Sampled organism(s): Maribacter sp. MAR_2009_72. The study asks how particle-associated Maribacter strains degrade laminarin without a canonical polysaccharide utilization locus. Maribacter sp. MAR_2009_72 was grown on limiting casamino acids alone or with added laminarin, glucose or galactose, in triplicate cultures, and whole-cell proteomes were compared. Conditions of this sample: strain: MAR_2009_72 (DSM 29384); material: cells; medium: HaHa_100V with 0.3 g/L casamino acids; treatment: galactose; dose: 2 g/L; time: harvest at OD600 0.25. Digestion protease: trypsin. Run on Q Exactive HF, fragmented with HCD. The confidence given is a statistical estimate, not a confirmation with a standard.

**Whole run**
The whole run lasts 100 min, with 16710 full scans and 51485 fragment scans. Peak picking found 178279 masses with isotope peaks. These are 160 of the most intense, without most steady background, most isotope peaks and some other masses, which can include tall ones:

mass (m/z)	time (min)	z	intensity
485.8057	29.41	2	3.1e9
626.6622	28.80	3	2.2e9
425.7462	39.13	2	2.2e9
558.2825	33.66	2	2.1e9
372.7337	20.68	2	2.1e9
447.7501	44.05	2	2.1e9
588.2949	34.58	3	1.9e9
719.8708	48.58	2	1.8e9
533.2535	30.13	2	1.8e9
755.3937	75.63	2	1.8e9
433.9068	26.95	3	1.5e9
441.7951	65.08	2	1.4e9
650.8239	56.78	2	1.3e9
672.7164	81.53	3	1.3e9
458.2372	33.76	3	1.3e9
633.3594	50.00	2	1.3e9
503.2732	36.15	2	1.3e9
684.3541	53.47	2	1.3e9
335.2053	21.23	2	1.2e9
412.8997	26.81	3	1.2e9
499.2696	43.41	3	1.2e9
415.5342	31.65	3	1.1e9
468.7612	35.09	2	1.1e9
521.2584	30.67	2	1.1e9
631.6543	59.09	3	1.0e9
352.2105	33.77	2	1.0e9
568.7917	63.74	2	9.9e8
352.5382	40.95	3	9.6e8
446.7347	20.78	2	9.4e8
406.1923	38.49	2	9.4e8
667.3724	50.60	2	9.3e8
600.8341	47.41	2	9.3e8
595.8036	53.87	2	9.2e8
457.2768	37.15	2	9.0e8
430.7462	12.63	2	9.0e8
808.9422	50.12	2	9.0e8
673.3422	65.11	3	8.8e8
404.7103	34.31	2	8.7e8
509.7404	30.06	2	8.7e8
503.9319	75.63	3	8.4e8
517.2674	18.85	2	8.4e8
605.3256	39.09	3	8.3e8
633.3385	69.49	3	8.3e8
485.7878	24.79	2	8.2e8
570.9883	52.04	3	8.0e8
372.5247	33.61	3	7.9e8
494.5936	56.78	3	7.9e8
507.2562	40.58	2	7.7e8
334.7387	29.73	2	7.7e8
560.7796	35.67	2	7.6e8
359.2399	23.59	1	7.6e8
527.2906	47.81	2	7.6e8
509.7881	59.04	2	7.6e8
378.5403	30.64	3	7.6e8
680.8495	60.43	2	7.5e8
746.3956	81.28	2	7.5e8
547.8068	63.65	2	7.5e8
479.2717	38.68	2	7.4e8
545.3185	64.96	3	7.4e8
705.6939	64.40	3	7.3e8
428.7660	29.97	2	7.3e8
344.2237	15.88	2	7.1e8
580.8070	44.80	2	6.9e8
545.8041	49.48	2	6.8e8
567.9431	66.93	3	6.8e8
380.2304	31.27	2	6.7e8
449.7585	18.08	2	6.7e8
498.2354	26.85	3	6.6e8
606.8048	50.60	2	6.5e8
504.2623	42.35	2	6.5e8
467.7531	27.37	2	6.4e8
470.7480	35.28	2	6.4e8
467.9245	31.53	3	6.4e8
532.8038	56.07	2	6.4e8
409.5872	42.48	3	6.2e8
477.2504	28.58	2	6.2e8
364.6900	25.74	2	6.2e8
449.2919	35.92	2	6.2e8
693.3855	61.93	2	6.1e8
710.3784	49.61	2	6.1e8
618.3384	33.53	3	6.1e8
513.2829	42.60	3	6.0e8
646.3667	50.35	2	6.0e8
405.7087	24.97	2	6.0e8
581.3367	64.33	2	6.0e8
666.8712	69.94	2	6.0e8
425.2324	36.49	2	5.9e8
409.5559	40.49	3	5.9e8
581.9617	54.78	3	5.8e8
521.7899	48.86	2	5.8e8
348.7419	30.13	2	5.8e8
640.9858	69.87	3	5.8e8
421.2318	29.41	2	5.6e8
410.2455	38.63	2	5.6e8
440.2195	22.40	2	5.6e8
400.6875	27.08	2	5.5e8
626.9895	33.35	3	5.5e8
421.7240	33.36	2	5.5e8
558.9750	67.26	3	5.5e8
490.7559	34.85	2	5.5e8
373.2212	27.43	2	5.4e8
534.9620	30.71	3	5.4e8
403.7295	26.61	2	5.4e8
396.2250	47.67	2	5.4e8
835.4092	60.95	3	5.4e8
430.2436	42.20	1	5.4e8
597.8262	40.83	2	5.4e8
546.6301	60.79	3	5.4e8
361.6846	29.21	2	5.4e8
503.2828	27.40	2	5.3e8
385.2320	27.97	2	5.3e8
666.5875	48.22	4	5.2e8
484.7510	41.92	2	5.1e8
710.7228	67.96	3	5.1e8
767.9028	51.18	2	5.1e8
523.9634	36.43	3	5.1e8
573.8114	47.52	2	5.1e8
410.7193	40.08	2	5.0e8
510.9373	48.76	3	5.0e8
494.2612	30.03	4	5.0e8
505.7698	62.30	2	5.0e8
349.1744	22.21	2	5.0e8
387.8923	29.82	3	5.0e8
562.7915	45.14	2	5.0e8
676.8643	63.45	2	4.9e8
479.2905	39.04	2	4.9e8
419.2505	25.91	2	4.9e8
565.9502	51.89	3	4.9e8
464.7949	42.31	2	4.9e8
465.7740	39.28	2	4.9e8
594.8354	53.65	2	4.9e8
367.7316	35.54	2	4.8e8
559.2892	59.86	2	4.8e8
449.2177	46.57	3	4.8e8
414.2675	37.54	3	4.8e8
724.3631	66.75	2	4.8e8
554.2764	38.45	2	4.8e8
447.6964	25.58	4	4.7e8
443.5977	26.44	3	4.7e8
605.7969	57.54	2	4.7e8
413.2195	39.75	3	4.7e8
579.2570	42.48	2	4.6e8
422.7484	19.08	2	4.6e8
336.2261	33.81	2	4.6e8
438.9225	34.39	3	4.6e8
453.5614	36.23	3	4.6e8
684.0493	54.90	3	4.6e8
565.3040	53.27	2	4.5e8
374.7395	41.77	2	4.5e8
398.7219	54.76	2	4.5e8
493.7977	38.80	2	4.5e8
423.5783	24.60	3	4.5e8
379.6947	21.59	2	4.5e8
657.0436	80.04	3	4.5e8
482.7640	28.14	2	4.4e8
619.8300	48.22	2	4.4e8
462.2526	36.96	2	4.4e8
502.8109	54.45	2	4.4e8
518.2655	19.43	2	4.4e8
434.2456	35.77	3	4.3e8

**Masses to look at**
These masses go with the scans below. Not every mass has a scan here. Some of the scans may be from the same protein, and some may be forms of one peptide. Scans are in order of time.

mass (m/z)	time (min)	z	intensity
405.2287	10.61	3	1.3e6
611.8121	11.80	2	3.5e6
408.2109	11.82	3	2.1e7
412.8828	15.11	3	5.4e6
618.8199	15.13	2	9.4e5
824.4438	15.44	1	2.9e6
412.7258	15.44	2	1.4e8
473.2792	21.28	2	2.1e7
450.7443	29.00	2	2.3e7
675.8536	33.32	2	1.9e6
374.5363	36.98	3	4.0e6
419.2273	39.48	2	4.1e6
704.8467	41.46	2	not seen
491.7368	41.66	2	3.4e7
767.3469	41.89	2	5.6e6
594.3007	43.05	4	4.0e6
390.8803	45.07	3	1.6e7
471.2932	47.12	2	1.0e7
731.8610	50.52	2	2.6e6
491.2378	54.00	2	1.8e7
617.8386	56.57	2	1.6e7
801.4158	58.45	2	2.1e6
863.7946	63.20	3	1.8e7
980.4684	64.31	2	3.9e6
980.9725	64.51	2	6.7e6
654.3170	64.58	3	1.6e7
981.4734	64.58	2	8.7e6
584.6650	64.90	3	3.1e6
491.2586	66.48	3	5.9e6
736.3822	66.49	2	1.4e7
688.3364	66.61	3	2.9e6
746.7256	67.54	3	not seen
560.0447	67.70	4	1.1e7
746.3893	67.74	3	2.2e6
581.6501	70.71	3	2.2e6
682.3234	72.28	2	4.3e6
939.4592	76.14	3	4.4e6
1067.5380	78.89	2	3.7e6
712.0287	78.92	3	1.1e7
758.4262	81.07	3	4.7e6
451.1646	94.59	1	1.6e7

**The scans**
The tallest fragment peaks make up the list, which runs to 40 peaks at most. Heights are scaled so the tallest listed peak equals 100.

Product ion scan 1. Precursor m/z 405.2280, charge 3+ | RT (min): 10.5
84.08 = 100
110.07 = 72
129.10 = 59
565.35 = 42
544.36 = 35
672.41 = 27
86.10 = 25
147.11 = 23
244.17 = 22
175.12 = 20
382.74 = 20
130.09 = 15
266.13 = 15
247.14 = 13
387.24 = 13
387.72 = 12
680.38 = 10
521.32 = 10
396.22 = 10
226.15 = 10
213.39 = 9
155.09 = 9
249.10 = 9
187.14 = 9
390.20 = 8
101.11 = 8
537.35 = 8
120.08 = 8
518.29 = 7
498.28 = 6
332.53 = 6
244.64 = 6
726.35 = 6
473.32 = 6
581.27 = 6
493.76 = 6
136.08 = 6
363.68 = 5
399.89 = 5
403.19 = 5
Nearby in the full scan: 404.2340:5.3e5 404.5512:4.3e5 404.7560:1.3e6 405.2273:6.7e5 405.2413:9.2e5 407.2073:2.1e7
Proposed sequence: KVFIHQANEK (leaning)
Interpreted peaks:
m/z 147.11: y1
m/z 390.20: y3
m/z 726.35: y6
m/z 363.68: y6^2
m/z 493.76: y8^2
m/z 129.10: y1-H2O
m/z 130.09: y1-NH3
m/z 101.11: a1
m/z 84.08: imm. K-NH3
m/z 86.10: imm. L/I
m/z 110.07: imm. H
m/z 120.08: imm. F

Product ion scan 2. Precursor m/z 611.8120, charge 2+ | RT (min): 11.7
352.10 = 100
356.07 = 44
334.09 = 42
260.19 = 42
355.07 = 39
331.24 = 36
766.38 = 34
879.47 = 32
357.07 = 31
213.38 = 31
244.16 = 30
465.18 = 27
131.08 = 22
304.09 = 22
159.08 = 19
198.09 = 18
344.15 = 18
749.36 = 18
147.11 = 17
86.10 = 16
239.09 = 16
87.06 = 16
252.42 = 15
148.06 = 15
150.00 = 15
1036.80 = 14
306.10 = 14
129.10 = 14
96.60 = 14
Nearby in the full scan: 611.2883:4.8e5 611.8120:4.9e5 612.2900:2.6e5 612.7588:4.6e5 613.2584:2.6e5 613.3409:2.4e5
Proposed sequence: SANALQEQHPK (confident)
Interpreted peaks:
m/z 147.11: y1
m/z 244.16: y2
m/z 766.38: y6
m/z 879.47: y7
m/z 159.08: b2
m/z 344.15: b4
m/z 129.10: y1-H2O
m/z 131.08: a2
m/z 86.10: imm. L/I
m/z 87.06: imm. N

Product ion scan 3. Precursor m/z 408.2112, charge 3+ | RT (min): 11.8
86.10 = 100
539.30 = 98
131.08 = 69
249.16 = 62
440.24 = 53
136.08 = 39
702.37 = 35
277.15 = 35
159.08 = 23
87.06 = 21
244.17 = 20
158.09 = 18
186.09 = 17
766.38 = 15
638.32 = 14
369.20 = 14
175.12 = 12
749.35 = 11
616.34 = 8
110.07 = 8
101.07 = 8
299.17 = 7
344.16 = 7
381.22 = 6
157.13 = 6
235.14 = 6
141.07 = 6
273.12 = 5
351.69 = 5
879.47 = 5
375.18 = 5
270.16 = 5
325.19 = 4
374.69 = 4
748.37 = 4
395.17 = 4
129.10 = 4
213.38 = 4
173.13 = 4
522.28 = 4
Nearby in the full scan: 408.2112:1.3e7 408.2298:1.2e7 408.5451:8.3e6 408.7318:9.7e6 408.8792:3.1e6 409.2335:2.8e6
The same neutral mass as scan 2, in a different charge state and at about the same time. Recurring here: that scan's b2, b4, y2, y6 and y7.
Proposed sequence: SANALQEQHPK (confident)
Interpreted peaks:
m/z 244.17: y2
m/z 381.22: y3
m/z 638.32: y5
m/z 766.38: y6
m/z 879.47: y7
m/z 440.24: y7^2
m/z 159.08: b2
m/z 273.12: b3
m/z 344.16: b4
m/z 129.10: y1-H2O
m/z 748.37: y6-H2O
m/z 749.35: y6-NH3
m/z 374.69: y6-H2O^2
m/z 375.18: y6-NH3^2
m/z 141.07: b2-H2O
m/z 131.08: a2
m/z 158.09: internal AN-CO
m/z 186.09: internal AN
m/z 299.17: internal NAL
m/z 395.17: internal EQH
m/z 86.10: imm. L/I
m/z 87.06: imm. N
m/z 101.07: imm. Q
m/z 110.07: imm. H

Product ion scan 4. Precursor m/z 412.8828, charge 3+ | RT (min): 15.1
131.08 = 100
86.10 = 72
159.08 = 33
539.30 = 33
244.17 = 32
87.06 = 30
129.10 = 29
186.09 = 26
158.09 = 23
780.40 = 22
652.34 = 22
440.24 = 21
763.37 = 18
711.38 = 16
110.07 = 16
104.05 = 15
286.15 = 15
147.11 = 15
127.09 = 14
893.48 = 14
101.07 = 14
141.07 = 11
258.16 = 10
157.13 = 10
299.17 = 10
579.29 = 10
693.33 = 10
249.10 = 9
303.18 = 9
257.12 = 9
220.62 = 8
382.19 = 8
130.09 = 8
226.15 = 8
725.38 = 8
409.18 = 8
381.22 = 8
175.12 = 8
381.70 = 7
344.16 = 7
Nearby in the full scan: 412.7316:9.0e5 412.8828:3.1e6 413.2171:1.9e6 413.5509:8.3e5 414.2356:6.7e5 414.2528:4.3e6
Relative to scan 3, the neutral mass is about 14.01 Da heavier. Recurring here: scan 3's b2, b4, y2 and y3. Moved by the same mass: that scan's y5 to 652.34, y6 to 780.40, y7 to 893.48.
Proposed sequence: SANALQE[+14.0157]QHPK (fairly confident)
Interpreted peaks:
m/z 147.11: y1
m/z 244.17: y2
m/z 381.22: y3
m/z 652.34: y5
m/z 780.40: y6
m/z 893.48: y7
m/z 159.08: b2
m/z 344.16: b4
m/z 129.10: y1-H2O
m/z 130.09: y1-NH3
m/z 226.15: y2-H2O
m/z 763.37: y6-NH3
m/z 381.70: y6-H2O^2
m/z 382.19: y6-NH3^2
m/z 141.07: b2-H2O
m/z 131.08: a2
m/z 158.09: internal AN-CO
m/z 186.09: internal AN
m/z 257.12: internal ANA
m/z 299.17: internal NAL
m/z 409.18: internal E[+14.0157]QH
m/z 86.10: imm. L/I
m/z 87.06: imm. N
m/z 101.07: imm. Q
m/z 110.07: imm. H

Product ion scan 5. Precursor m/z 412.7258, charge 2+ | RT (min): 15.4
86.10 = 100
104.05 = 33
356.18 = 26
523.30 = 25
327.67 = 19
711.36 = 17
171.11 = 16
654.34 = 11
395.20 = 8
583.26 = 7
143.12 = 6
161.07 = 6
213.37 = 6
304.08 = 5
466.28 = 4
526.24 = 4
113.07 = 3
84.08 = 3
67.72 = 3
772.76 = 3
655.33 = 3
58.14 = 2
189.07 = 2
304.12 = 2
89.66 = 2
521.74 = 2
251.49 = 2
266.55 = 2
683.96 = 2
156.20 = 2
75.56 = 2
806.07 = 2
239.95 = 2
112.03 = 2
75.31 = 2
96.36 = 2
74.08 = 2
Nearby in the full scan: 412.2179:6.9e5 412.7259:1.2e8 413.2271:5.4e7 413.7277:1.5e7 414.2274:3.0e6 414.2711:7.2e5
Proposed sequence: LGMGYRK (fairly confident)
Interpreted peaks:
m/z 466.28: y3
m/z 523.30: y4
m/z 654.34: y5
m/z 327.67: y5^2
m/z 711.36: y6
m/z 356.18: y6^2
m/z 171.11: b2
m/z 143.12: a2
m/z 161.07: internal GM-CO
m/z 189.07: internal GM
m/z 84.08: imm. K-NH3
m/z 86.10: imm. L/I
m/z 104.05: imm. M

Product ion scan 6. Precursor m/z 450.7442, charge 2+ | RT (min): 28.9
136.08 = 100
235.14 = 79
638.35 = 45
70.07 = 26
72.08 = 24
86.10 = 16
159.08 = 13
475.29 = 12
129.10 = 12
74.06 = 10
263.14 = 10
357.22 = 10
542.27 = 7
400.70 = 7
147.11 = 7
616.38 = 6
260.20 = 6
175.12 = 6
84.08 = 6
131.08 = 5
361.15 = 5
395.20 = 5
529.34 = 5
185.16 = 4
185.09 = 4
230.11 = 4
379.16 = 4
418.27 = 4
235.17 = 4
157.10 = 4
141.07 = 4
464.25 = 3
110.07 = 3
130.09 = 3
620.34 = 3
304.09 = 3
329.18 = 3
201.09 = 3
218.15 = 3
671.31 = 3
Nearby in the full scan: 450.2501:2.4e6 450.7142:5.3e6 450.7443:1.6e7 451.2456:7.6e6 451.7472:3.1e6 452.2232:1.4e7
Proposed sequence: not identified

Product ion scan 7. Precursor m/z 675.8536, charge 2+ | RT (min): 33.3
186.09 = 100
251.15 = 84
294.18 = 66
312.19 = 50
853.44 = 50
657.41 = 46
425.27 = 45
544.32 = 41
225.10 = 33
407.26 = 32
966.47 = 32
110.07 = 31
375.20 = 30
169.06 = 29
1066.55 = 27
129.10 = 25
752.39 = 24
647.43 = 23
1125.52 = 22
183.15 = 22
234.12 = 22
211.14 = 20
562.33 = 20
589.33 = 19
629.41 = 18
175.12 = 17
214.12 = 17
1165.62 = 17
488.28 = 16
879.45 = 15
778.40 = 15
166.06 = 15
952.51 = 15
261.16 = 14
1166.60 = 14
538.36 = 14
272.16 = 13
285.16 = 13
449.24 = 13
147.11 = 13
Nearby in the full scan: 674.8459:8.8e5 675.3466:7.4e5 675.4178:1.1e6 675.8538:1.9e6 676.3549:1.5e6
Proposed sequence: GQVNVTYTINNK (confident)
Interpreted peaks:
m/z 147.11: y1
m/z 261.16: y2
m/z 375.20: y3
m/z 488.28: y4
m/z 589.33: y5
m/z 752.39: y6
m/z 853.44: y7
m/z 952.51: y8
m/z 1066.55: y9
m/z 1165.62: y10
m/z 186.09: b2
m/z 285.16: b3
m/z 129.10: y1-H2O
m/z 169.06: b2-NH3
Probable second peptide in the scan: IASLSTGSGSITTR, 2+, precursor 675.86. Ions: y1 175.12, b3 272.16, y8 778.40, y9 879.45, y12 1166.60

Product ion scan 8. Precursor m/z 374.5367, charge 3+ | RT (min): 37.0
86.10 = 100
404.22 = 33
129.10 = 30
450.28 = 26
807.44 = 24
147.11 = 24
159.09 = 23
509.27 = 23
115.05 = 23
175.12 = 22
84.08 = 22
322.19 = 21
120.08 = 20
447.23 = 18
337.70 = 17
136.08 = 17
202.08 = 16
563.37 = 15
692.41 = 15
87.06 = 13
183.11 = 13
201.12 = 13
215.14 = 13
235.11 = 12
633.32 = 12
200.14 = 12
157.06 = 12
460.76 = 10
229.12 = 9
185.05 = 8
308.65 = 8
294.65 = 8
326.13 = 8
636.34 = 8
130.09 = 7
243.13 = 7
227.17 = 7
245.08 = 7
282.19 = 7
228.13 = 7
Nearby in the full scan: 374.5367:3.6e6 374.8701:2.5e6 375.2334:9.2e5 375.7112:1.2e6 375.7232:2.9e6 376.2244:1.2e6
Proposed sequence: SNIDEIKFR (confident)
Interpreted peaks:
m/z 175.12: y1
m/z 322.19: y2
m/z 450.28: y3
m/z 563.37: y4
m/z 282.19: y4^2
m/z 692.41: y5
m/z 807.44: y6
m/z 404.22: y6^2
m/z 460.76: y7^2
m/z 202.08: b2
m/z 337.70: y5-H2O^2
m/z 509.27: y8-NH3^2
m/z 185.05: b2-NH3
m/z 200.14: internal NI-CO
m/z 201.12: internal ID-CO
m/z 215.14: internal EI-CO
m/z 228.13: internal NI
m/z 229.12: internal ID
m/z 243.13: internal EI
m/z 245.08: internal DE
m/z 84.08: imm. K-NH3
m/z 86.10: imm. L/I
m/z 87.06: imm. N
m/z 120.08: imm. F

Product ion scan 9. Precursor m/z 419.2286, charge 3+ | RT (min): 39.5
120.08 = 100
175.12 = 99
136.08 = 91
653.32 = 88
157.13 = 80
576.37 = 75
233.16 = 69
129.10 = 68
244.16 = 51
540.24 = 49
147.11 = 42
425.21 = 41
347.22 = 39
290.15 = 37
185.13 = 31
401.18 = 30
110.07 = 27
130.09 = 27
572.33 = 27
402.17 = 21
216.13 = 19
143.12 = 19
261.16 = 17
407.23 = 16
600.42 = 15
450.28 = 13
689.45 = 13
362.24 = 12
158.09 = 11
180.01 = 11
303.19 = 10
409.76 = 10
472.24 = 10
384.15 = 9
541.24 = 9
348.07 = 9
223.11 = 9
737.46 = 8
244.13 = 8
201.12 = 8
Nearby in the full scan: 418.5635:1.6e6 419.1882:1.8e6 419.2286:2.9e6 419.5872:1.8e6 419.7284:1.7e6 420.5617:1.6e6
Proposed sequence: DKVEVYIYPK isolated at M+2 (leaning)
Interpreted peaks:
m/z 147.11: y1
m/z 244.16: y2
m/z 407.23: y3
m/z 244.13: b2
m/z 472.24: b4
m/z 129.10: y1-H2O
m/z 130.09: y1-NH3
m/z 216.13: a2
m/z 136.08: imm. Y

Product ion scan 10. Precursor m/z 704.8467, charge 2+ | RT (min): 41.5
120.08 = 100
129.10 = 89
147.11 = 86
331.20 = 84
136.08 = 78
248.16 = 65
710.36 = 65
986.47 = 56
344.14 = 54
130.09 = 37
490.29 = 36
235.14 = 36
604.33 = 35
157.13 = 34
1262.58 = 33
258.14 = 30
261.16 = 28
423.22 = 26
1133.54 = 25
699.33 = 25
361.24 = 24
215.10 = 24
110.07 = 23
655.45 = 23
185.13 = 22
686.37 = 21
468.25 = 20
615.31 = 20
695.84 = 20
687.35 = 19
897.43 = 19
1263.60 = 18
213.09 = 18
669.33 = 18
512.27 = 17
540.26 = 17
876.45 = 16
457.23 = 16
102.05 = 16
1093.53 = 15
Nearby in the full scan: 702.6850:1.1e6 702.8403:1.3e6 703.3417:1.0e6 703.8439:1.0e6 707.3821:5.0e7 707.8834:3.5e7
Proposed sequence: GLRNPGDFEFEK (fairly confident)
Interpreted peaks:
m/z 147.11: y1
m/z 423.22: y3
m/z 699.33: y5
m/z 710.36: b7
m/z 986.47: b9
m/z 1133.54: b10
m/z 1262.58: b11
m/z 129.10: y1-H2O
m/z 130.09: y1-NH3
m/z 258.14: y2-H2O
m/z 695.84: p-H2O^2
m/z 102.05: imm. E
m/z 120.08: imm. F

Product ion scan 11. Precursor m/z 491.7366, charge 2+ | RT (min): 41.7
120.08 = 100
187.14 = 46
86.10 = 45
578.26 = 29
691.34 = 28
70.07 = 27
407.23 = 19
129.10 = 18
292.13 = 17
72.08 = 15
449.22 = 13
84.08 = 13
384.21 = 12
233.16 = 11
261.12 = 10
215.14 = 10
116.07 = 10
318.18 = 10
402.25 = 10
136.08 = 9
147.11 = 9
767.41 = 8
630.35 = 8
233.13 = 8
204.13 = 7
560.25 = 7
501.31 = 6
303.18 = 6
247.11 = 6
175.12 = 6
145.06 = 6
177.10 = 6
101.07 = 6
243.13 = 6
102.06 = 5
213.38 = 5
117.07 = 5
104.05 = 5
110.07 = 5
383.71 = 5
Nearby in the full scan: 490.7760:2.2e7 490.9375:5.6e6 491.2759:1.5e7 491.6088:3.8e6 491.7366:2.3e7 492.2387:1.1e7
Proposed sequence: SGFLEMNGK (confident)
Interpreted peaks:
m/z 147.11: y1
m/z 204.13: y2
m/z 318.18: y3
m/z 449.22: y4
m/z 578.26: y5
m/z 691.34: y6
m/z 145.06: b2
m/z 292.13: b3
m/z 129.10: y1-H2O
m/z 560.25: y5-H2O
m/z 117.07: a2
m/z 215.14: internal LE-CO
m/z 243.13: internal LE
m/z 84.08: imm. K-NH3
m/z 86.10: imm. L/I
m/z 102.06: imm. E
m/z 104.05: imm. M
m/z 120.08: imm. F

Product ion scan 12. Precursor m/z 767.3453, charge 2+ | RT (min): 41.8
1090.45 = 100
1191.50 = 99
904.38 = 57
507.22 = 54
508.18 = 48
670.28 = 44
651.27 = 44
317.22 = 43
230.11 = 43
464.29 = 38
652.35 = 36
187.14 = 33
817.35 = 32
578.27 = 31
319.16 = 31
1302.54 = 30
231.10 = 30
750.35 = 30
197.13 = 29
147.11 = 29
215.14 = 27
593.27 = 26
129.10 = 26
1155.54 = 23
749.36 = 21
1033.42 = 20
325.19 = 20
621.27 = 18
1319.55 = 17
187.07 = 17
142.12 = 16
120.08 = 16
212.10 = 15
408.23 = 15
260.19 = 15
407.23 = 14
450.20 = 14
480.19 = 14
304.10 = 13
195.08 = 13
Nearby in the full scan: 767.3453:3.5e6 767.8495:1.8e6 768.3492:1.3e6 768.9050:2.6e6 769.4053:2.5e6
Proposed sequence: ITQTGESFYGMGDK (confident)
Interpreted peaks:
m/z 147.11: y1
m/z 319.16: y3
m/z 450.20: y4
m/z 507.22: y5
m/z 670.28: y6
m/z 817.35: y7
m/z 904.38: y8
m/z 1033.42: y9
m/z 1090.45: y10
m/z 1191.50: y11
m/z 1319.55: y12
m/z 215.14: b2
m/z 129.10: y1-H2O
m/z 1302.54: y12-NH3
m/z 651.27: y12-H2O^2
m/z 197.13: b2-H2O
m/z 325.19: b3-H2O
m/z 187.14: a2
m/z 187.07: internal GE
m/z 212.10: internal TQ-H2O
m/z 230.11: internal TQ
m/z 304.10: internal MGD
m/z 120.08: imm. F

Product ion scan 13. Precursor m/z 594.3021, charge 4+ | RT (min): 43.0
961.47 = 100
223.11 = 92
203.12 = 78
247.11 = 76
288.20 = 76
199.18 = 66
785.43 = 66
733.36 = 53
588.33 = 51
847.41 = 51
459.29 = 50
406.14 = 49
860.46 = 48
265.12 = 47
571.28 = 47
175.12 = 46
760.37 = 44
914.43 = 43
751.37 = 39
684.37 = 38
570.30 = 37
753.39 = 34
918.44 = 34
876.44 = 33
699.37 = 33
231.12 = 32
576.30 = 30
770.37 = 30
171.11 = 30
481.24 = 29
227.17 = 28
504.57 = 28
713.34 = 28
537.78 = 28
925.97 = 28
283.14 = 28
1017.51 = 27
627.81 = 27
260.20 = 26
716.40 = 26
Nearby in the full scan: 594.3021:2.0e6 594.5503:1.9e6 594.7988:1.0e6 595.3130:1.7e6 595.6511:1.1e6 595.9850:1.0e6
Proposed sequence: EYMVMTLHRPANVDQEAQIK isolated at M+1 (fairly confident)
Interpreted peaks:
m/z 260.20: y2
m/z 459.29: y4
m/z 588.33: y5
m/z 716.40: y6
m/z 753.39: y13^2
m/z 860.46: y15^2
m/z 925.97: y16^2
m/z 699.37: y6-NH3
m/z 406.14: b3-H2O
m/z 713.34: b12-H2O^2
m/z 265.12: a2

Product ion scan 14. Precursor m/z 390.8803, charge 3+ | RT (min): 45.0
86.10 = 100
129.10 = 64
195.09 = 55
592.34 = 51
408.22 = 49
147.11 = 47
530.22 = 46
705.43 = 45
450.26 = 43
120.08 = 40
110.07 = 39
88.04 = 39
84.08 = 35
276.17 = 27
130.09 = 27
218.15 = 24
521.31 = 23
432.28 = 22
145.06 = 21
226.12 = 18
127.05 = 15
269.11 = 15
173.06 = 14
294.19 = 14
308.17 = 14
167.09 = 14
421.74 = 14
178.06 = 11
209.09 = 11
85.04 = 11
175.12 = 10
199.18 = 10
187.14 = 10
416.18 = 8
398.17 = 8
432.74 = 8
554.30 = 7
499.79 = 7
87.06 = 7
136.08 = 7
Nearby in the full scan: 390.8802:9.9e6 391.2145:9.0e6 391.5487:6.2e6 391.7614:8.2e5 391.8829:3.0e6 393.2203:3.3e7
Proposed sequence: DGVGHIALGGFK (confident)
Interpreted peaks:
m/z 147.11: y1
m/z 408.22: y4
m/z 521.31: y5
m/z 592.34: y6
m/z 705.43: y7
m/z 421.74: y8^2
m/z 450.26: y9^2
m/z 499.79: y10^2
m/z 173.06: b2
m/z 129.10: y1-H2O
m/z 130.09: y1-NH3
m/z 88.04: a1
m/z 145.06: a2
m/z 167.09: internal GH-CO
m/z 195.09: internal GH
m/z 308.17: internal GHI
m/z 84.08: imm. K-NH3
m/z 86.10: imm. L/I
m/z 110.07: imm. H
m/z 120.08: imm. F

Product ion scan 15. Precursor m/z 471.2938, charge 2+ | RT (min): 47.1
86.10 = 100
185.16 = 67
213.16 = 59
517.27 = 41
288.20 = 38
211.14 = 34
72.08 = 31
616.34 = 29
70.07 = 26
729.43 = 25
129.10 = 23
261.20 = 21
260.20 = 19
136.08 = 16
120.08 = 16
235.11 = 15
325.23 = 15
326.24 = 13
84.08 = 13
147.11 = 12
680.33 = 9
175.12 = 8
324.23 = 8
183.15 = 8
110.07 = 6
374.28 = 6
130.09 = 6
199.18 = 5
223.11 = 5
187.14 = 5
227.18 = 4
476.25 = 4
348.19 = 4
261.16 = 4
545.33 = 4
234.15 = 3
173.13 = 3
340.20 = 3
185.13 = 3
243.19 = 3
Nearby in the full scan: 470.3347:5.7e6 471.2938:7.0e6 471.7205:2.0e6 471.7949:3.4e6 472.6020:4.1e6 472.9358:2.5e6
Proposed sequence: VLLVGGDLR (confident)
Interpreted peaks:
m/z 175.12: y1
m/z 288.20: y2
m/z 517.27: y5
m/z 616.34: y6
m/z 729.43: y7
m/z 213.16: b2
m/z 326.24: b3
m/z 185.16: a2
m/z 199.18: internal LL-CO
m/z 227.18: internal LL
m/z 72.08: imm. V
m/z 86.10: imm. L/I

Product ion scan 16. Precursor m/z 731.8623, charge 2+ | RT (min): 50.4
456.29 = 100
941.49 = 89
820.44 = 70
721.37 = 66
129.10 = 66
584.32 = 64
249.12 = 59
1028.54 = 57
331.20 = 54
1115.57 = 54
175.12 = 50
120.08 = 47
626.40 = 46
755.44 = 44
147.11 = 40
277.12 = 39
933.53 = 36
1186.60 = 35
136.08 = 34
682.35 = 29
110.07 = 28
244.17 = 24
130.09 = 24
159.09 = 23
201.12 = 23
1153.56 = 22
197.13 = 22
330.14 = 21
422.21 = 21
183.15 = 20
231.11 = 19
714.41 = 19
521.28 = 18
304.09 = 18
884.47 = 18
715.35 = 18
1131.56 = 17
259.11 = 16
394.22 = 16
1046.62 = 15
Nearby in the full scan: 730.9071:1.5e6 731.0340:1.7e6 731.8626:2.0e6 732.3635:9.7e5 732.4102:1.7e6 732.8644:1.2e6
Proposed sequence: EFASSGEEGLPALR (confident)
Interpreted peaks:
m/z 175.12: y1
m/z 456.29: y4
m/z 626.40: y6
m/z 755.44: y7
m/z 884.47: y8
m/z 1028.54: y10
m/z 1115.57: y11
m/z 1186.60: y12
m/z 277.12: b2
m/z 259.11: b2-H2O
m/z 330.14: b3-H2O
m/z 249.12: a2
m/z 120.08: imm. F

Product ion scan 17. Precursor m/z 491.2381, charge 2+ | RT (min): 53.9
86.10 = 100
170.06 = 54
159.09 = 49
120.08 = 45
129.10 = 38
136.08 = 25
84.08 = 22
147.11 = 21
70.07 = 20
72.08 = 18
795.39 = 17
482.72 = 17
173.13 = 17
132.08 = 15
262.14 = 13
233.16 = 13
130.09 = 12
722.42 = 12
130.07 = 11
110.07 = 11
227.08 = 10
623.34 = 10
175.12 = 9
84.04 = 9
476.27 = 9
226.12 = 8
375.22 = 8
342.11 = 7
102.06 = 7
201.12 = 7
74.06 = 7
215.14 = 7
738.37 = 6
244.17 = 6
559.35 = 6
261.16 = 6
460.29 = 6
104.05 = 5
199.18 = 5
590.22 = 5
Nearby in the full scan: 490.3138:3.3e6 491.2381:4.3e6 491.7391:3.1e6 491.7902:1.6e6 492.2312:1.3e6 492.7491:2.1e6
Proposed sequence: WGDFTLDK (confident)
Interpreted peaks:
m/z 147.11: y1
m/z 262.14: y2
m/z 375.22: y3
m/z 476.27: y4
m/z 623.34: y5
m/z 738.37: y6
m/z 795.39: y7
m/z 129.10: y1-H2O
m/z 130.09: y1-NH3
m/z 482.72: p-NH3^2
m/z 215.14: internal TL
m/z 74.06: imm. T
m/z 84.08: imm. K-NH3
m/z 86.10: imm. L/I
m/z 120.08: imm. F
m/z 159.09: imm. W

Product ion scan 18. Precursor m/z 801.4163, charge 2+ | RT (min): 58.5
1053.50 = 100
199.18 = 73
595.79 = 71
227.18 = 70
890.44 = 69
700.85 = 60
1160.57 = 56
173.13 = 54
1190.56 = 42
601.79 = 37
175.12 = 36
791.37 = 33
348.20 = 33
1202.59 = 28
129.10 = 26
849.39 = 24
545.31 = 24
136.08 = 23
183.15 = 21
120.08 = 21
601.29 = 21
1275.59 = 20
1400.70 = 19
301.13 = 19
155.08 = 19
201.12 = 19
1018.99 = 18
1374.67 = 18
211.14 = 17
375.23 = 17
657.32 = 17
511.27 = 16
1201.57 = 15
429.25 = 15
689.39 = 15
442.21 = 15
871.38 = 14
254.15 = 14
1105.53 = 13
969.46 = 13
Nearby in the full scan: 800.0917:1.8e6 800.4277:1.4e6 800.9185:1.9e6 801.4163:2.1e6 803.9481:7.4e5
Proposed sequence: SIPLHYVMDELQR isolated at M+1 (confident)
Interpreted peaks:
m/z 175.12: y1
m/z 545.31: y4
m/z 791.37: y6
m/z 890.44: y7
m/z 1053.50: y8
m/z 1190.56: y9
m/z 595.79: y9^2
m/z 1400.70: y11
m/z 700.85: y11^2
m/z 201.12: b2
m/z 173.13: a2
m/z 183.15: internal IP-CO
m/z 211.14: internal IP
m/z 301.13: internal HY
m/z 348.20: internal PLH
m/z 511.27: internal PLHY
m/z 136.08: imm. Y

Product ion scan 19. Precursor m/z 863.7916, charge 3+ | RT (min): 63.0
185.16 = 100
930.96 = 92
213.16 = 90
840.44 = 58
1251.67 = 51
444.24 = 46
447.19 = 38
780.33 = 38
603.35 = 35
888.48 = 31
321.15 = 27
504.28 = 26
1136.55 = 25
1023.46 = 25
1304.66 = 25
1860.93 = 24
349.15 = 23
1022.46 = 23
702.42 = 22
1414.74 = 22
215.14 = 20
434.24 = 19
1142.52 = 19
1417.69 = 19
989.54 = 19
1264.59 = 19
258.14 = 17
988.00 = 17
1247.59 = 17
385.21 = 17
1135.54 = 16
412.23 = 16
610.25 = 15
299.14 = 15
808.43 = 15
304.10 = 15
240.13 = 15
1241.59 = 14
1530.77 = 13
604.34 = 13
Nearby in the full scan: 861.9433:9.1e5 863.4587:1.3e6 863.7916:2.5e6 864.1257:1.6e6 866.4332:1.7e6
Proposed sequence: VILTSTLPAYDYPWKPGLEPAEK isolated at M+1 (fairly confident)
Interpreted peaks:
m/z 444.24: y4
m/z 840.44: y8
m/z 1251.67: y11
m/z 1414.74: y12
m/z 1860.93: y16
m/z 930.96: y16^2
m/z 213.16: b2
m/z 258.14: y2-H2O
m/z 185.16: a2
m/z 215.14: internal LT
m/z 412.23: internal PWK
m/z 447.19: internal PAYD
m/z 610.25: internal PAYDY

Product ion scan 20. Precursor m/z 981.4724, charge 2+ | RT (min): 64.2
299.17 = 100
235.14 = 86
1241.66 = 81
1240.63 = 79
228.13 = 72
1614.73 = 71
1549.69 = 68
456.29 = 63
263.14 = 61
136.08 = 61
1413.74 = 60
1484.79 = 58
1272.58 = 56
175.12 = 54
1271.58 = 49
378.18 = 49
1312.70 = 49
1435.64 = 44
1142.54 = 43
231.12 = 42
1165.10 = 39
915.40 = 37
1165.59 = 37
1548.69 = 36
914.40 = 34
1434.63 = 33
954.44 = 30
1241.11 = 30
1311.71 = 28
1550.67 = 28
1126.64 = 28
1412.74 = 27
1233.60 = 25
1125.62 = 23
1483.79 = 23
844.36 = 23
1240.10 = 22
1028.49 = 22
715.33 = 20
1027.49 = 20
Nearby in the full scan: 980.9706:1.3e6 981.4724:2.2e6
Proposed sequence: LNALNYENLAEYNFDR isolated at M+3 (leaning); or LNALNYEN[+0.9840]LAEYNFDR isolated at M+2 (doubtful)
Interpreted peaks (top candidate):
m/z 175.12: y1
m/z 914.40: y7
m/z 1027.49: y8
m/z 228.13: b2
m/z 299.17: b3
m/z 136.08: imm. Y
m/z 915.40: y7+i
m/z 1028.49: y8+i

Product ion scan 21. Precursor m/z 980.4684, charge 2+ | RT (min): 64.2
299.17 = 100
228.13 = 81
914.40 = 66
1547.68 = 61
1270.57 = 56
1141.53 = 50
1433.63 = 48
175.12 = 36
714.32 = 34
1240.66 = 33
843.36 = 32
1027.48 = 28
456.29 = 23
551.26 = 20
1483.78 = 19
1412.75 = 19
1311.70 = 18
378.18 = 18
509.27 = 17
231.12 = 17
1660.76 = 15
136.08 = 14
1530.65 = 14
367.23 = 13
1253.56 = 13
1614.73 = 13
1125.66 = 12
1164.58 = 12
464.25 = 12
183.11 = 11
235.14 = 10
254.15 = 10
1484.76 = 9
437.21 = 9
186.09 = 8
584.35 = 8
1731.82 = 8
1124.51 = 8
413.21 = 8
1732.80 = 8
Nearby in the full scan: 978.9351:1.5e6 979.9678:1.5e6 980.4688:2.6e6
Proposed sequence: LNALNYENLAEYNFDR isolated at M+1 (confident)
Interpreted peaks:
m/z 175.12: y1
m/z 437.21: y3
m/z 551.26: y4
m/z 714.32: y5
m/z 843.36: y6
m/z 914.40: y7
m/z 1027.48: y8
m/z 1141.53: y9
m/z 1270.57: y10
m/z 1433.63: y11
m/z 1547.68: y12
m/z 1660.76: y13
m/z 228.13: b2
m/z 299.17: b3
m/z 1124.51: y9-NH3
m/z 1253.56: y10-NH3
m/z 1530.65: y12-NH3
m/z 509.27: b5-NH3
m/z 186.09: internal NA
m/z 413.21: internal NALN
m/z 136.08: imm. Y

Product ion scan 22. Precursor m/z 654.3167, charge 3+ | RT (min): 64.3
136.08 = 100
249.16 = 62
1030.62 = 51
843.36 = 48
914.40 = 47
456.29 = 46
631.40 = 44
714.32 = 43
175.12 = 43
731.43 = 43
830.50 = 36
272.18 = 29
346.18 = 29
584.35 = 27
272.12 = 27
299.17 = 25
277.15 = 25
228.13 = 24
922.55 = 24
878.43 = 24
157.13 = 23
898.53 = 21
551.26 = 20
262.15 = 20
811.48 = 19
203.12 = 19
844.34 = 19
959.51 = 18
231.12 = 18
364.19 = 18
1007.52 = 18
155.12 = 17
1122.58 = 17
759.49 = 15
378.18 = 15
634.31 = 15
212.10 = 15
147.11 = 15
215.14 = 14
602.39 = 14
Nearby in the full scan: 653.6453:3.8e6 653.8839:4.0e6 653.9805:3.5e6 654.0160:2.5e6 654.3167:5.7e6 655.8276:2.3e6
Proposed sequence: LNALNYENLAEYNFDR isolated at M+2 (fairly confident)
Interpreted peaks:
m/z 175.12: y1
m/z 551.26: y4
m/z 714.32: y5
m/z 843.36: y6
m/z 914.40: y7
m/z 228.13: b2
m/z 299.17: b3
m/z 136.08: imm. Y

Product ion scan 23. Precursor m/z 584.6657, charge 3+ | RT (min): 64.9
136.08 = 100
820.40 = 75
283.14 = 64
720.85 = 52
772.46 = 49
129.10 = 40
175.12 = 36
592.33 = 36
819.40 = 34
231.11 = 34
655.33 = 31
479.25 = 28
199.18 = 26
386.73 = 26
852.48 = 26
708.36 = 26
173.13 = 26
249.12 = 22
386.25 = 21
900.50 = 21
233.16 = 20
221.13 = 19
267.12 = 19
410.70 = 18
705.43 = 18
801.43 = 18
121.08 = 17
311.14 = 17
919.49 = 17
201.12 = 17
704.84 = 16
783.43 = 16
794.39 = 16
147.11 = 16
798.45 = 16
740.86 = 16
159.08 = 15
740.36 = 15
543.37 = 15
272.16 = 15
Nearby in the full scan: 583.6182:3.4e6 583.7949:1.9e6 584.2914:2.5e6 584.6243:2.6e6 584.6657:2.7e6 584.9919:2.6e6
Proposed sequence: KLSEIETVFLLTSSGK (fairly confident)
Interpreted peaks:
m/z 147.11: y1
m/z 479.25: y5
m/z 592.33: y6
m/z 852.48: y8
m/z 801.43: b7
m/z 900.50: b8
m/z 129.10: y1-H2O
m/z 783.43: b7-H2O

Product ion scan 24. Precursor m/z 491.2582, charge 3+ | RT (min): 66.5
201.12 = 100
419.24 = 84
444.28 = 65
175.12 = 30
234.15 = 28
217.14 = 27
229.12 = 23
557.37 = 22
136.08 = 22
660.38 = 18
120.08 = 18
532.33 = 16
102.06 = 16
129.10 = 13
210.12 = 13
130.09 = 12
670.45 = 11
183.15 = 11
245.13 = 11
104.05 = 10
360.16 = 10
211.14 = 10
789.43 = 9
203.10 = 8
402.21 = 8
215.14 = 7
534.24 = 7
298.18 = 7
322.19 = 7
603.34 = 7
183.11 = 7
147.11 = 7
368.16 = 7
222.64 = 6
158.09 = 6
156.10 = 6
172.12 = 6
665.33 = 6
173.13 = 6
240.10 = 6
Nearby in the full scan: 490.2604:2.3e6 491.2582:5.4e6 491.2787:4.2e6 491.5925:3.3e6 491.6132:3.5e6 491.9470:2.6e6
Proposed sequence: TTFGYLEQIPFR (confident)
Interpreted peaks:
m/z 175.12: y1
m/z 322.19: y2
m/z 419.24: y3
m/z 210.12: y3^2
m/z 532.33: y4
m/z 660.38: y5
m/z 789.43: y6
m/z 203.10: b2
m/z 158.09: y1-NH3
m/z 402.21: y3-NH3
m/z 665.33: b6-H2O
m/z 368.16: internal FGY
m/z 102.06: imm. E
m/z 120.08: imm. F
m/z 136.08: imm. Y
Probable second peptide in the scan: DIMINNTLIPISK, 3+, precursor 491.28. Ions: y1 147.11, b2 229.12, y2 234.15, b3 360.16, y4 444.28, y5 557.37, y6 670.45

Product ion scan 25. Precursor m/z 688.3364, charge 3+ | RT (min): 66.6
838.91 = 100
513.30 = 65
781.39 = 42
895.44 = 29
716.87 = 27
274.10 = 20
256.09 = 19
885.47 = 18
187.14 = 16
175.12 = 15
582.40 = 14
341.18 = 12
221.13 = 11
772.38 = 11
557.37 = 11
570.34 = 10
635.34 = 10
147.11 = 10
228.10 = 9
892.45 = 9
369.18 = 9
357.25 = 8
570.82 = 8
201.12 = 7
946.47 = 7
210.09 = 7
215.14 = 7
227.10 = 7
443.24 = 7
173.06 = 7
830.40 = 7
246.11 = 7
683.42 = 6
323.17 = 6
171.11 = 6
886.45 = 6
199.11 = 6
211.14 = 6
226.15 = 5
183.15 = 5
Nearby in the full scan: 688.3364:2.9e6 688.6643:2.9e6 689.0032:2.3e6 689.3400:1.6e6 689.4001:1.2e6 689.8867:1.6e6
Proposed sequence: N[+0.9840]GTLDEYEDWRLPVAQR (confident)
Interpreted peaks:
m/z 175.12: y1
m/z 570.34: y5
m/z 683.42: y6
m/z 513.30: y8^2
m/z 570.82: y9^2
m/z 635.34: y10^2
m/z 716.87: y11^2
m/z 781.39: y12^2
m/z 838.91: y13^2
m/z 895.44: y14^2
m/z 173.06: b2
m/z 274.10: b3
m/z 772.38: y12-H2O^2
m/z 256.09: b3-H2O
m/z 369.18: b4-H2O
m/z 246.11: a3
m/z 171.11: internal VA
m/z 183.15: internal LP-CO
m/z 187.14: internal TL-CO
m/z 211.14: internal LP
m/z 215.14: internal TL

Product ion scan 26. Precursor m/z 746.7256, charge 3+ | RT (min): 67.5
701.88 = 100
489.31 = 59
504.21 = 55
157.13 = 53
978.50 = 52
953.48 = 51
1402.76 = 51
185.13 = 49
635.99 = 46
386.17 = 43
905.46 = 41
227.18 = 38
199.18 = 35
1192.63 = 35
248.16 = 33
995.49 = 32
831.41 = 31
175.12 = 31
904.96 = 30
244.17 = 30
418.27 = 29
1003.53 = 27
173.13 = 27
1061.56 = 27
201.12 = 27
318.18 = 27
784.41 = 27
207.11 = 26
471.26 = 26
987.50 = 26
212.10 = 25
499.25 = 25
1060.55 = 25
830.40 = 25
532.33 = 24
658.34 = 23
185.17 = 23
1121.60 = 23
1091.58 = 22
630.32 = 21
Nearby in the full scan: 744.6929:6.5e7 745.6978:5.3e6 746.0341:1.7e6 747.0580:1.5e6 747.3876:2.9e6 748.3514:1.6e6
Proposed sequence: AIFPGSFDPLTLGHHDIIMR isolated at M+1 (confident)
Interpreted peaks:
m/z 175.12: y1
m/z 532.33: y4
m/z 784.41: y6
m/z 978.50: y8
m/z 1091.58: y9
m/z 1192.63: y10
m/z 1402.76: y12
m/z 701.88: y12^2
m/z 904.96: y16^2
m/z 953.48: y17^2
m/z 635.99: y17^3
m/z 185.13: b2
m/z 157.13: a2
m/z 504.21: internal PGSFD
m/z 905.46: y16^2+i

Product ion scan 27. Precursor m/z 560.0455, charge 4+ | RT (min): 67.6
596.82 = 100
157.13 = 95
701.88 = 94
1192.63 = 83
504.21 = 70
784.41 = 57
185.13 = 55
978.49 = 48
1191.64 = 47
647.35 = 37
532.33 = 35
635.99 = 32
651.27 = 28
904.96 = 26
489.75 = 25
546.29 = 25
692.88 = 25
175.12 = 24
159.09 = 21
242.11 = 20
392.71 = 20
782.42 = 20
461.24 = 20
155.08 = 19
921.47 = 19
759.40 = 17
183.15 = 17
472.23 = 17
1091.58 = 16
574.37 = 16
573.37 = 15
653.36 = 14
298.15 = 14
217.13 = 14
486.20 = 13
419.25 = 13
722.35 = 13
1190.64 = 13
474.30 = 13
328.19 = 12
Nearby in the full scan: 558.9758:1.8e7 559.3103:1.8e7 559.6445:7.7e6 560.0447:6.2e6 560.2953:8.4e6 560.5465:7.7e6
Proposed sequence: AIFPGSFDPLTLGHHDIIMR (confident)
Interpreted peaks:
m/z 175.12: y1
m/z 419.25: y3
m/z 532.33: y4
m/z 647.35: y5
m/z 784.41: y6
m/z 392.71: y6^2
m/z 921.47: y7
m/z 461.24: y7^2
m/z 978.49: y8
m/z 489.75: y8^2
m/z 1091.58: y9
m/z 546.29: y9^2
m/z 1192.63: y10
m/z 596.82: y10^2
m/z 653.36: y11^2
m/z 701.88: y12^2
m/z 759.40: y13^2
m/z 904.96: y16^2
m/z 635.99: y17^3
m/z 185.13: b2
m/z 692.88: y12-H2O^2
m/z 157.13: a2
m/z 155.08: internal PG
m/z 242.11: internal PGS
m/z 504.21: internal PGSFD

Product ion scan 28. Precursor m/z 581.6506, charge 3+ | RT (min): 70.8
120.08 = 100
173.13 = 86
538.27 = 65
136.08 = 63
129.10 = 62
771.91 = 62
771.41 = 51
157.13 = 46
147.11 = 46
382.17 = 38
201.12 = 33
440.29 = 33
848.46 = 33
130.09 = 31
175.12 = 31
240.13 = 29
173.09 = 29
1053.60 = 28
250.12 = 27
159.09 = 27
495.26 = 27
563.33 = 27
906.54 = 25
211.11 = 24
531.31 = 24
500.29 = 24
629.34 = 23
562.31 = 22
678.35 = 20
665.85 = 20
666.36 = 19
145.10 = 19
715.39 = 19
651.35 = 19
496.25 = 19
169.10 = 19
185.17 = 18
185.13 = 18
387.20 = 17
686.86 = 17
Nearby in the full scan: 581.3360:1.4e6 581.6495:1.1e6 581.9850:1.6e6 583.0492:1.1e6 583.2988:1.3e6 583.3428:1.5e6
Proposed sequence: EAIVNYFLEKEFIK (fairly confident)
Interpreted peaks:
m/z 147.11: y1
m/z 906.54: y7
m/z 1053.60: y8
m/z 665.85: y10^2
m/z 715.39: y11^2
m/z 129.10: y1-H2O
m/z 130.09: y1-NH3
m/z 173.09: a2
m/z 538.27: internal NYFL
m/z 120.08: imm. F
m/z 136.08: imm. Y

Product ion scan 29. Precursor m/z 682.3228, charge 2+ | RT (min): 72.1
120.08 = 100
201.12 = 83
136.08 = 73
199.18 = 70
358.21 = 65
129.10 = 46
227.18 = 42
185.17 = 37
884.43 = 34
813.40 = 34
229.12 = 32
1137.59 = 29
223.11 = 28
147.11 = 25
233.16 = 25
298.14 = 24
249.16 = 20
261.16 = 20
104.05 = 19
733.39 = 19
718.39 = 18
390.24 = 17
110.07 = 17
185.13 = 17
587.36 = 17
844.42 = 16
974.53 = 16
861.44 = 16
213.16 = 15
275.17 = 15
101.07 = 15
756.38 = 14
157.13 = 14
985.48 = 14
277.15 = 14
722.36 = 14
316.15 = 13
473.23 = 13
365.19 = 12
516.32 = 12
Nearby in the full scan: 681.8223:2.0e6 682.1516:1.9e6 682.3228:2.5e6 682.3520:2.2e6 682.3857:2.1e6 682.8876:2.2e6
Proposed sequence: DLSYAGPFFSMK isolated at M+1 (confident)
Interpreted peaks:
m/z 147.11: y1
m/z 365.19: y3
m/z 756.38: y6
m/z 813.40: y7
m/z 884.43: y8
m/z 229.12: b2
m/z 316.15: b3
m/z 129.10: y1-H2O
m/z 298.14: b3-H2O
m/z 201.12: a2
m/z 104.05: imm. M
m/z 120.08: imm. F
m/z 136.08: imm. Y

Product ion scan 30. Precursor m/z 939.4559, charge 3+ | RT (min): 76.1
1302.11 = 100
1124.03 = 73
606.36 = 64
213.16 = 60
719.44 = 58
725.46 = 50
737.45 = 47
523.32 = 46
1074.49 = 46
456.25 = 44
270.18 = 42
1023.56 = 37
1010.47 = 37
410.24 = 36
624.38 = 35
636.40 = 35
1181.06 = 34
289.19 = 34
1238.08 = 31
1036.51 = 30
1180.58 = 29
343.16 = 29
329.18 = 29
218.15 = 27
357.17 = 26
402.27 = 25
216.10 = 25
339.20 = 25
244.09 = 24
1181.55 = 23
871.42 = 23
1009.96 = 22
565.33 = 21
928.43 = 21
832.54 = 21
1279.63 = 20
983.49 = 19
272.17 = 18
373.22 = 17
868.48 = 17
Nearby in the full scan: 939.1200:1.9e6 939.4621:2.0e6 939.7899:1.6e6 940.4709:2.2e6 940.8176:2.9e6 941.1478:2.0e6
Proposed sequence: IVGADIVEYNPDRDFQDMTAYLAAK isolated at M+1 (confident)
Interpreted peaks:
m/z 218.15: y2
m/z 289.19: y3
m/z 402.27: y4
m/z 565.33: y5
m/z 983.49: y9
m/z 871.42: y15^2
m/z 928.43: y16^2
m/z 1009.96: y17^2
m/z 1074.49: y18^2
m/z 1124.03: y19^2
m/z 1180.58: y20^2
m/z 1238.08: y21^2
m/z 1302.11: y23^2
m/z 213.16: b2
m/z 270.18: b3
m/z 456.25: b5
m/z 216.10: internal QD-CO
m/z 244.09: internal QD
m/z 343.16: internal VGAD
m/z 357.17: internal GADI
m/z 1010.47: y17^2+i

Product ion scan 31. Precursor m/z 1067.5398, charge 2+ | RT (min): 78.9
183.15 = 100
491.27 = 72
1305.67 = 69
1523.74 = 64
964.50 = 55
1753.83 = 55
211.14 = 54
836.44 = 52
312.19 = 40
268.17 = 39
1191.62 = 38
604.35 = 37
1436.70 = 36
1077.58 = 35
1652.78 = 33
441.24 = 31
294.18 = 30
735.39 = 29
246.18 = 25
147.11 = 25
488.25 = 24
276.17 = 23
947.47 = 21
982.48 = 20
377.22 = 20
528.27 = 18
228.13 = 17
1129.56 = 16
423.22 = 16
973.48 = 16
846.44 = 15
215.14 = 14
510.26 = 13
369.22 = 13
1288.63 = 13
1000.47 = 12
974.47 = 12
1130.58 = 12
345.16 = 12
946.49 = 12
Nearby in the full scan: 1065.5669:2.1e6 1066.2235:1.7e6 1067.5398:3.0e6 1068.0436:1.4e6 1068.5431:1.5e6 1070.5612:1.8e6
Proposed sequence: GIPITESMNNLQTMINMVK (confident)
Interpreted peaks:
m/z 147.11: y1
m/z 246.18: y2
m/z 377.22: y3
m/z 491.27: y4
m/z 604.35: y5
m/z 735.39: y6
m/z 836.44: y7
m/z 964.50: y8
m/z 1077.58: y9
m/z 1191.62: y10
m/z 1305.67: y11
m/z 1436.70: y12
m/z 1523.74: y13
m/z 1652.78: y14
m/z 1753.83: y15
m/z 982.48: y17^2
m/z 268.17: b3
m/z 946.49: y8-H2O
m/z 947.47: y8-NH3
m/z 1288.63: y11-NH3
m/z 973.48: y17-H2O^2
m/z 183.15: internal IP-CO
m/z 211.14: internal IP
m/z 215.14: internal IT
m/z 228.13: internal NL
m/z 294.18: internal PIT-H2O
m/z 312.19: internal PIT
m/z 345.16: internal NMV
m/z 441.24: internal PITE
m/z 528.27: internal PITES

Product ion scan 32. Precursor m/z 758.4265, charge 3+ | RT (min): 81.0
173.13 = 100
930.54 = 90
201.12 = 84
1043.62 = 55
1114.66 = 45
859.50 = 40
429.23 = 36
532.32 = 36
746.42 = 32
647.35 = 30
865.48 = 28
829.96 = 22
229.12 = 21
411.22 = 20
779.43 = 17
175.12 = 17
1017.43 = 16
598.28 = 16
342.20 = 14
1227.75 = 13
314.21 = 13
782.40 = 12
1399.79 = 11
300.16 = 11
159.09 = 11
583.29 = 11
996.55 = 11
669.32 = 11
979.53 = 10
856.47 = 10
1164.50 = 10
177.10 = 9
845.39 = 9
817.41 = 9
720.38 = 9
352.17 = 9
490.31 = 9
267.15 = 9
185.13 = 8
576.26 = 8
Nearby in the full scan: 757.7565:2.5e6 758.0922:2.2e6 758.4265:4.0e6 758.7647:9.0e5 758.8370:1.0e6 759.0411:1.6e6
Proposed sequence: SILDIATGTGDLAIALVDTGAKR isolated at M+2 (confident)
Interpreted peaks:
m/z 175.12: y1
m/z 532.32: y5
m/z 647.35: y6
m/z 746.42: y7
m/z 859.50: y8
m/z 930.54: y9
m/z 1043.62: y10
m/z 1114.66: y11
m/z 1227.75: y12
m/z 1399.79: y14
m/z 779.43: y16^2
m/z 829.96: y17^2
m/z 865.48: y18^2
m/z 979.53: y20^2
m/z 201.12: b2
m/z 314.21: b3
m/z 429.23: b4
m/z 856.47: y18-H2O^2
m/z 411.22: b4-H2O
m/z 173.13: a2
m/z 185.13: internal IA
m/z 229.12: internal LD
m/z 300.16: internal DIA
m/z 342.20: internal ILD

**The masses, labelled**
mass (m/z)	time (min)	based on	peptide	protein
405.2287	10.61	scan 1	KVFIHQANEK (uncertain)	-
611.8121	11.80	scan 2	SANALQEQHPK	-
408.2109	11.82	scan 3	SANALQEQHPK	-
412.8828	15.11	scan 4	SANALQE[+14.0157]QHPK	-
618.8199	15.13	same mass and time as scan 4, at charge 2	SANALQE[+14.0157]QHPK	-
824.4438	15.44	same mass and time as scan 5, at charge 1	LGMGYRK	-
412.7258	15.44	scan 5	LGMGYRK	-
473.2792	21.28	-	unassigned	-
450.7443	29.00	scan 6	unassigned	-
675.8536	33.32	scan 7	GQVNVTYTINNK	-
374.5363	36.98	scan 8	SNIDEIKFR	-
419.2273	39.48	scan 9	DKVEVYIYPK isolated at M+2 (uncertain)	-
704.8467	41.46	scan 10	GLRNPGDFEFEK	coaD
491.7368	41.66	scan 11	SGFLEMNGK	-
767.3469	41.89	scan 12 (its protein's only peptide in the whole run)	ITQTGESFYGMGDK	Glycoside hydrolase family 31 protein (A0ABU7IWV4) (rests on one peptide)
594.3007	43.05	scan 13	EYMVMTLHRPANVDQEAQIK isolated at M+1	-
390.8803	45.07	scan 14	DGVGHIALGGFK	-
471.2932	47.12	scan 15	VLLVGGDLR	-
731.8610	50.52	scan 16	EFASSGEEGLPALR	-
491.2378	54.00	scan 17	WGDFTLDK	-
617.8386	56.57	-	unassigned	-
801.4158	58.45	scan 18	SIPLHYVMDELQR isolated at M+1	-
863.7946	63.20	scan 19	VILTSTLPAYDYPWKPGLEPAEK isolated at M+1	-
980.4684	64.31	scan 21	LNALNYENLAEYNFDR isolated at M+1	-
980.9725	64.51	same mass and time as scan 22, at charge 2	LNALNYENLAEYNFDR isolated at M+2	-
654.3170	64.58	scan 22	LNALNYENLAEYNFDR isolated at M+2	-
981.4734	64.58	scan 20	LNALNYENLAEYNFDR isolated at M+3 (uncertain)	-
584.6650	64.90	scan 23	KLSEIETVFLLTSSGK	coaD
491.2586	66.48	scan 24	TTFGYLEQIPFR	-
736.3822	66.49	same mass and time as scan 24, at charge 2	TTFGYLEQIPFR	-
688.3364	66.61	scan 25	N[+0.9840]GTLDEYEDWRLPVAQR	-
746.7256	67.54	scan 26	AIFPGSFDPLTLGHHDIIMR isolated at M+1	coaD
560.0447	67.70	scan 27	AIFPGSFDPLTLGHHDIIMR	coaD
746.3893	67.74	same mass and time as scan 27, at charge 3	AIFPGSFDPLTLGHHDIIMR	coaD
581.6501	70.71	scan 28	EAIVNYFLEKEFIK	-
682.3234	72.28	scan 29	DLSYAGPFFSMK isolated at M+1	-
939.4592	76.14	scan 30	IVGADIVEYNPDRDFQDMTAYLAAK isolated at M+1	-
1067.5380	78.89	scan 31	GIPITESMNNLQTMINMVK	-
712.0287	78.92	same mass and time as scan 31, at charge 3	GIPITESMNNLQTMINMVK	-
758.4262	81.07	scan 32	SILDIATGTGDLAIALVDTGAKR isolated at M+2	-
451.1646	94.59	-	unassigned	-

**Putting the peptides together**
- Scans 10, 23, 26 and 27: 3 peptides of Phosphopantetheine adenylyltransferase (coaD, A0A1H4JBD6, Maribacter dokdonensis). These scans cover residues 4-23, 88-99 and 107-122 of its 150 residues.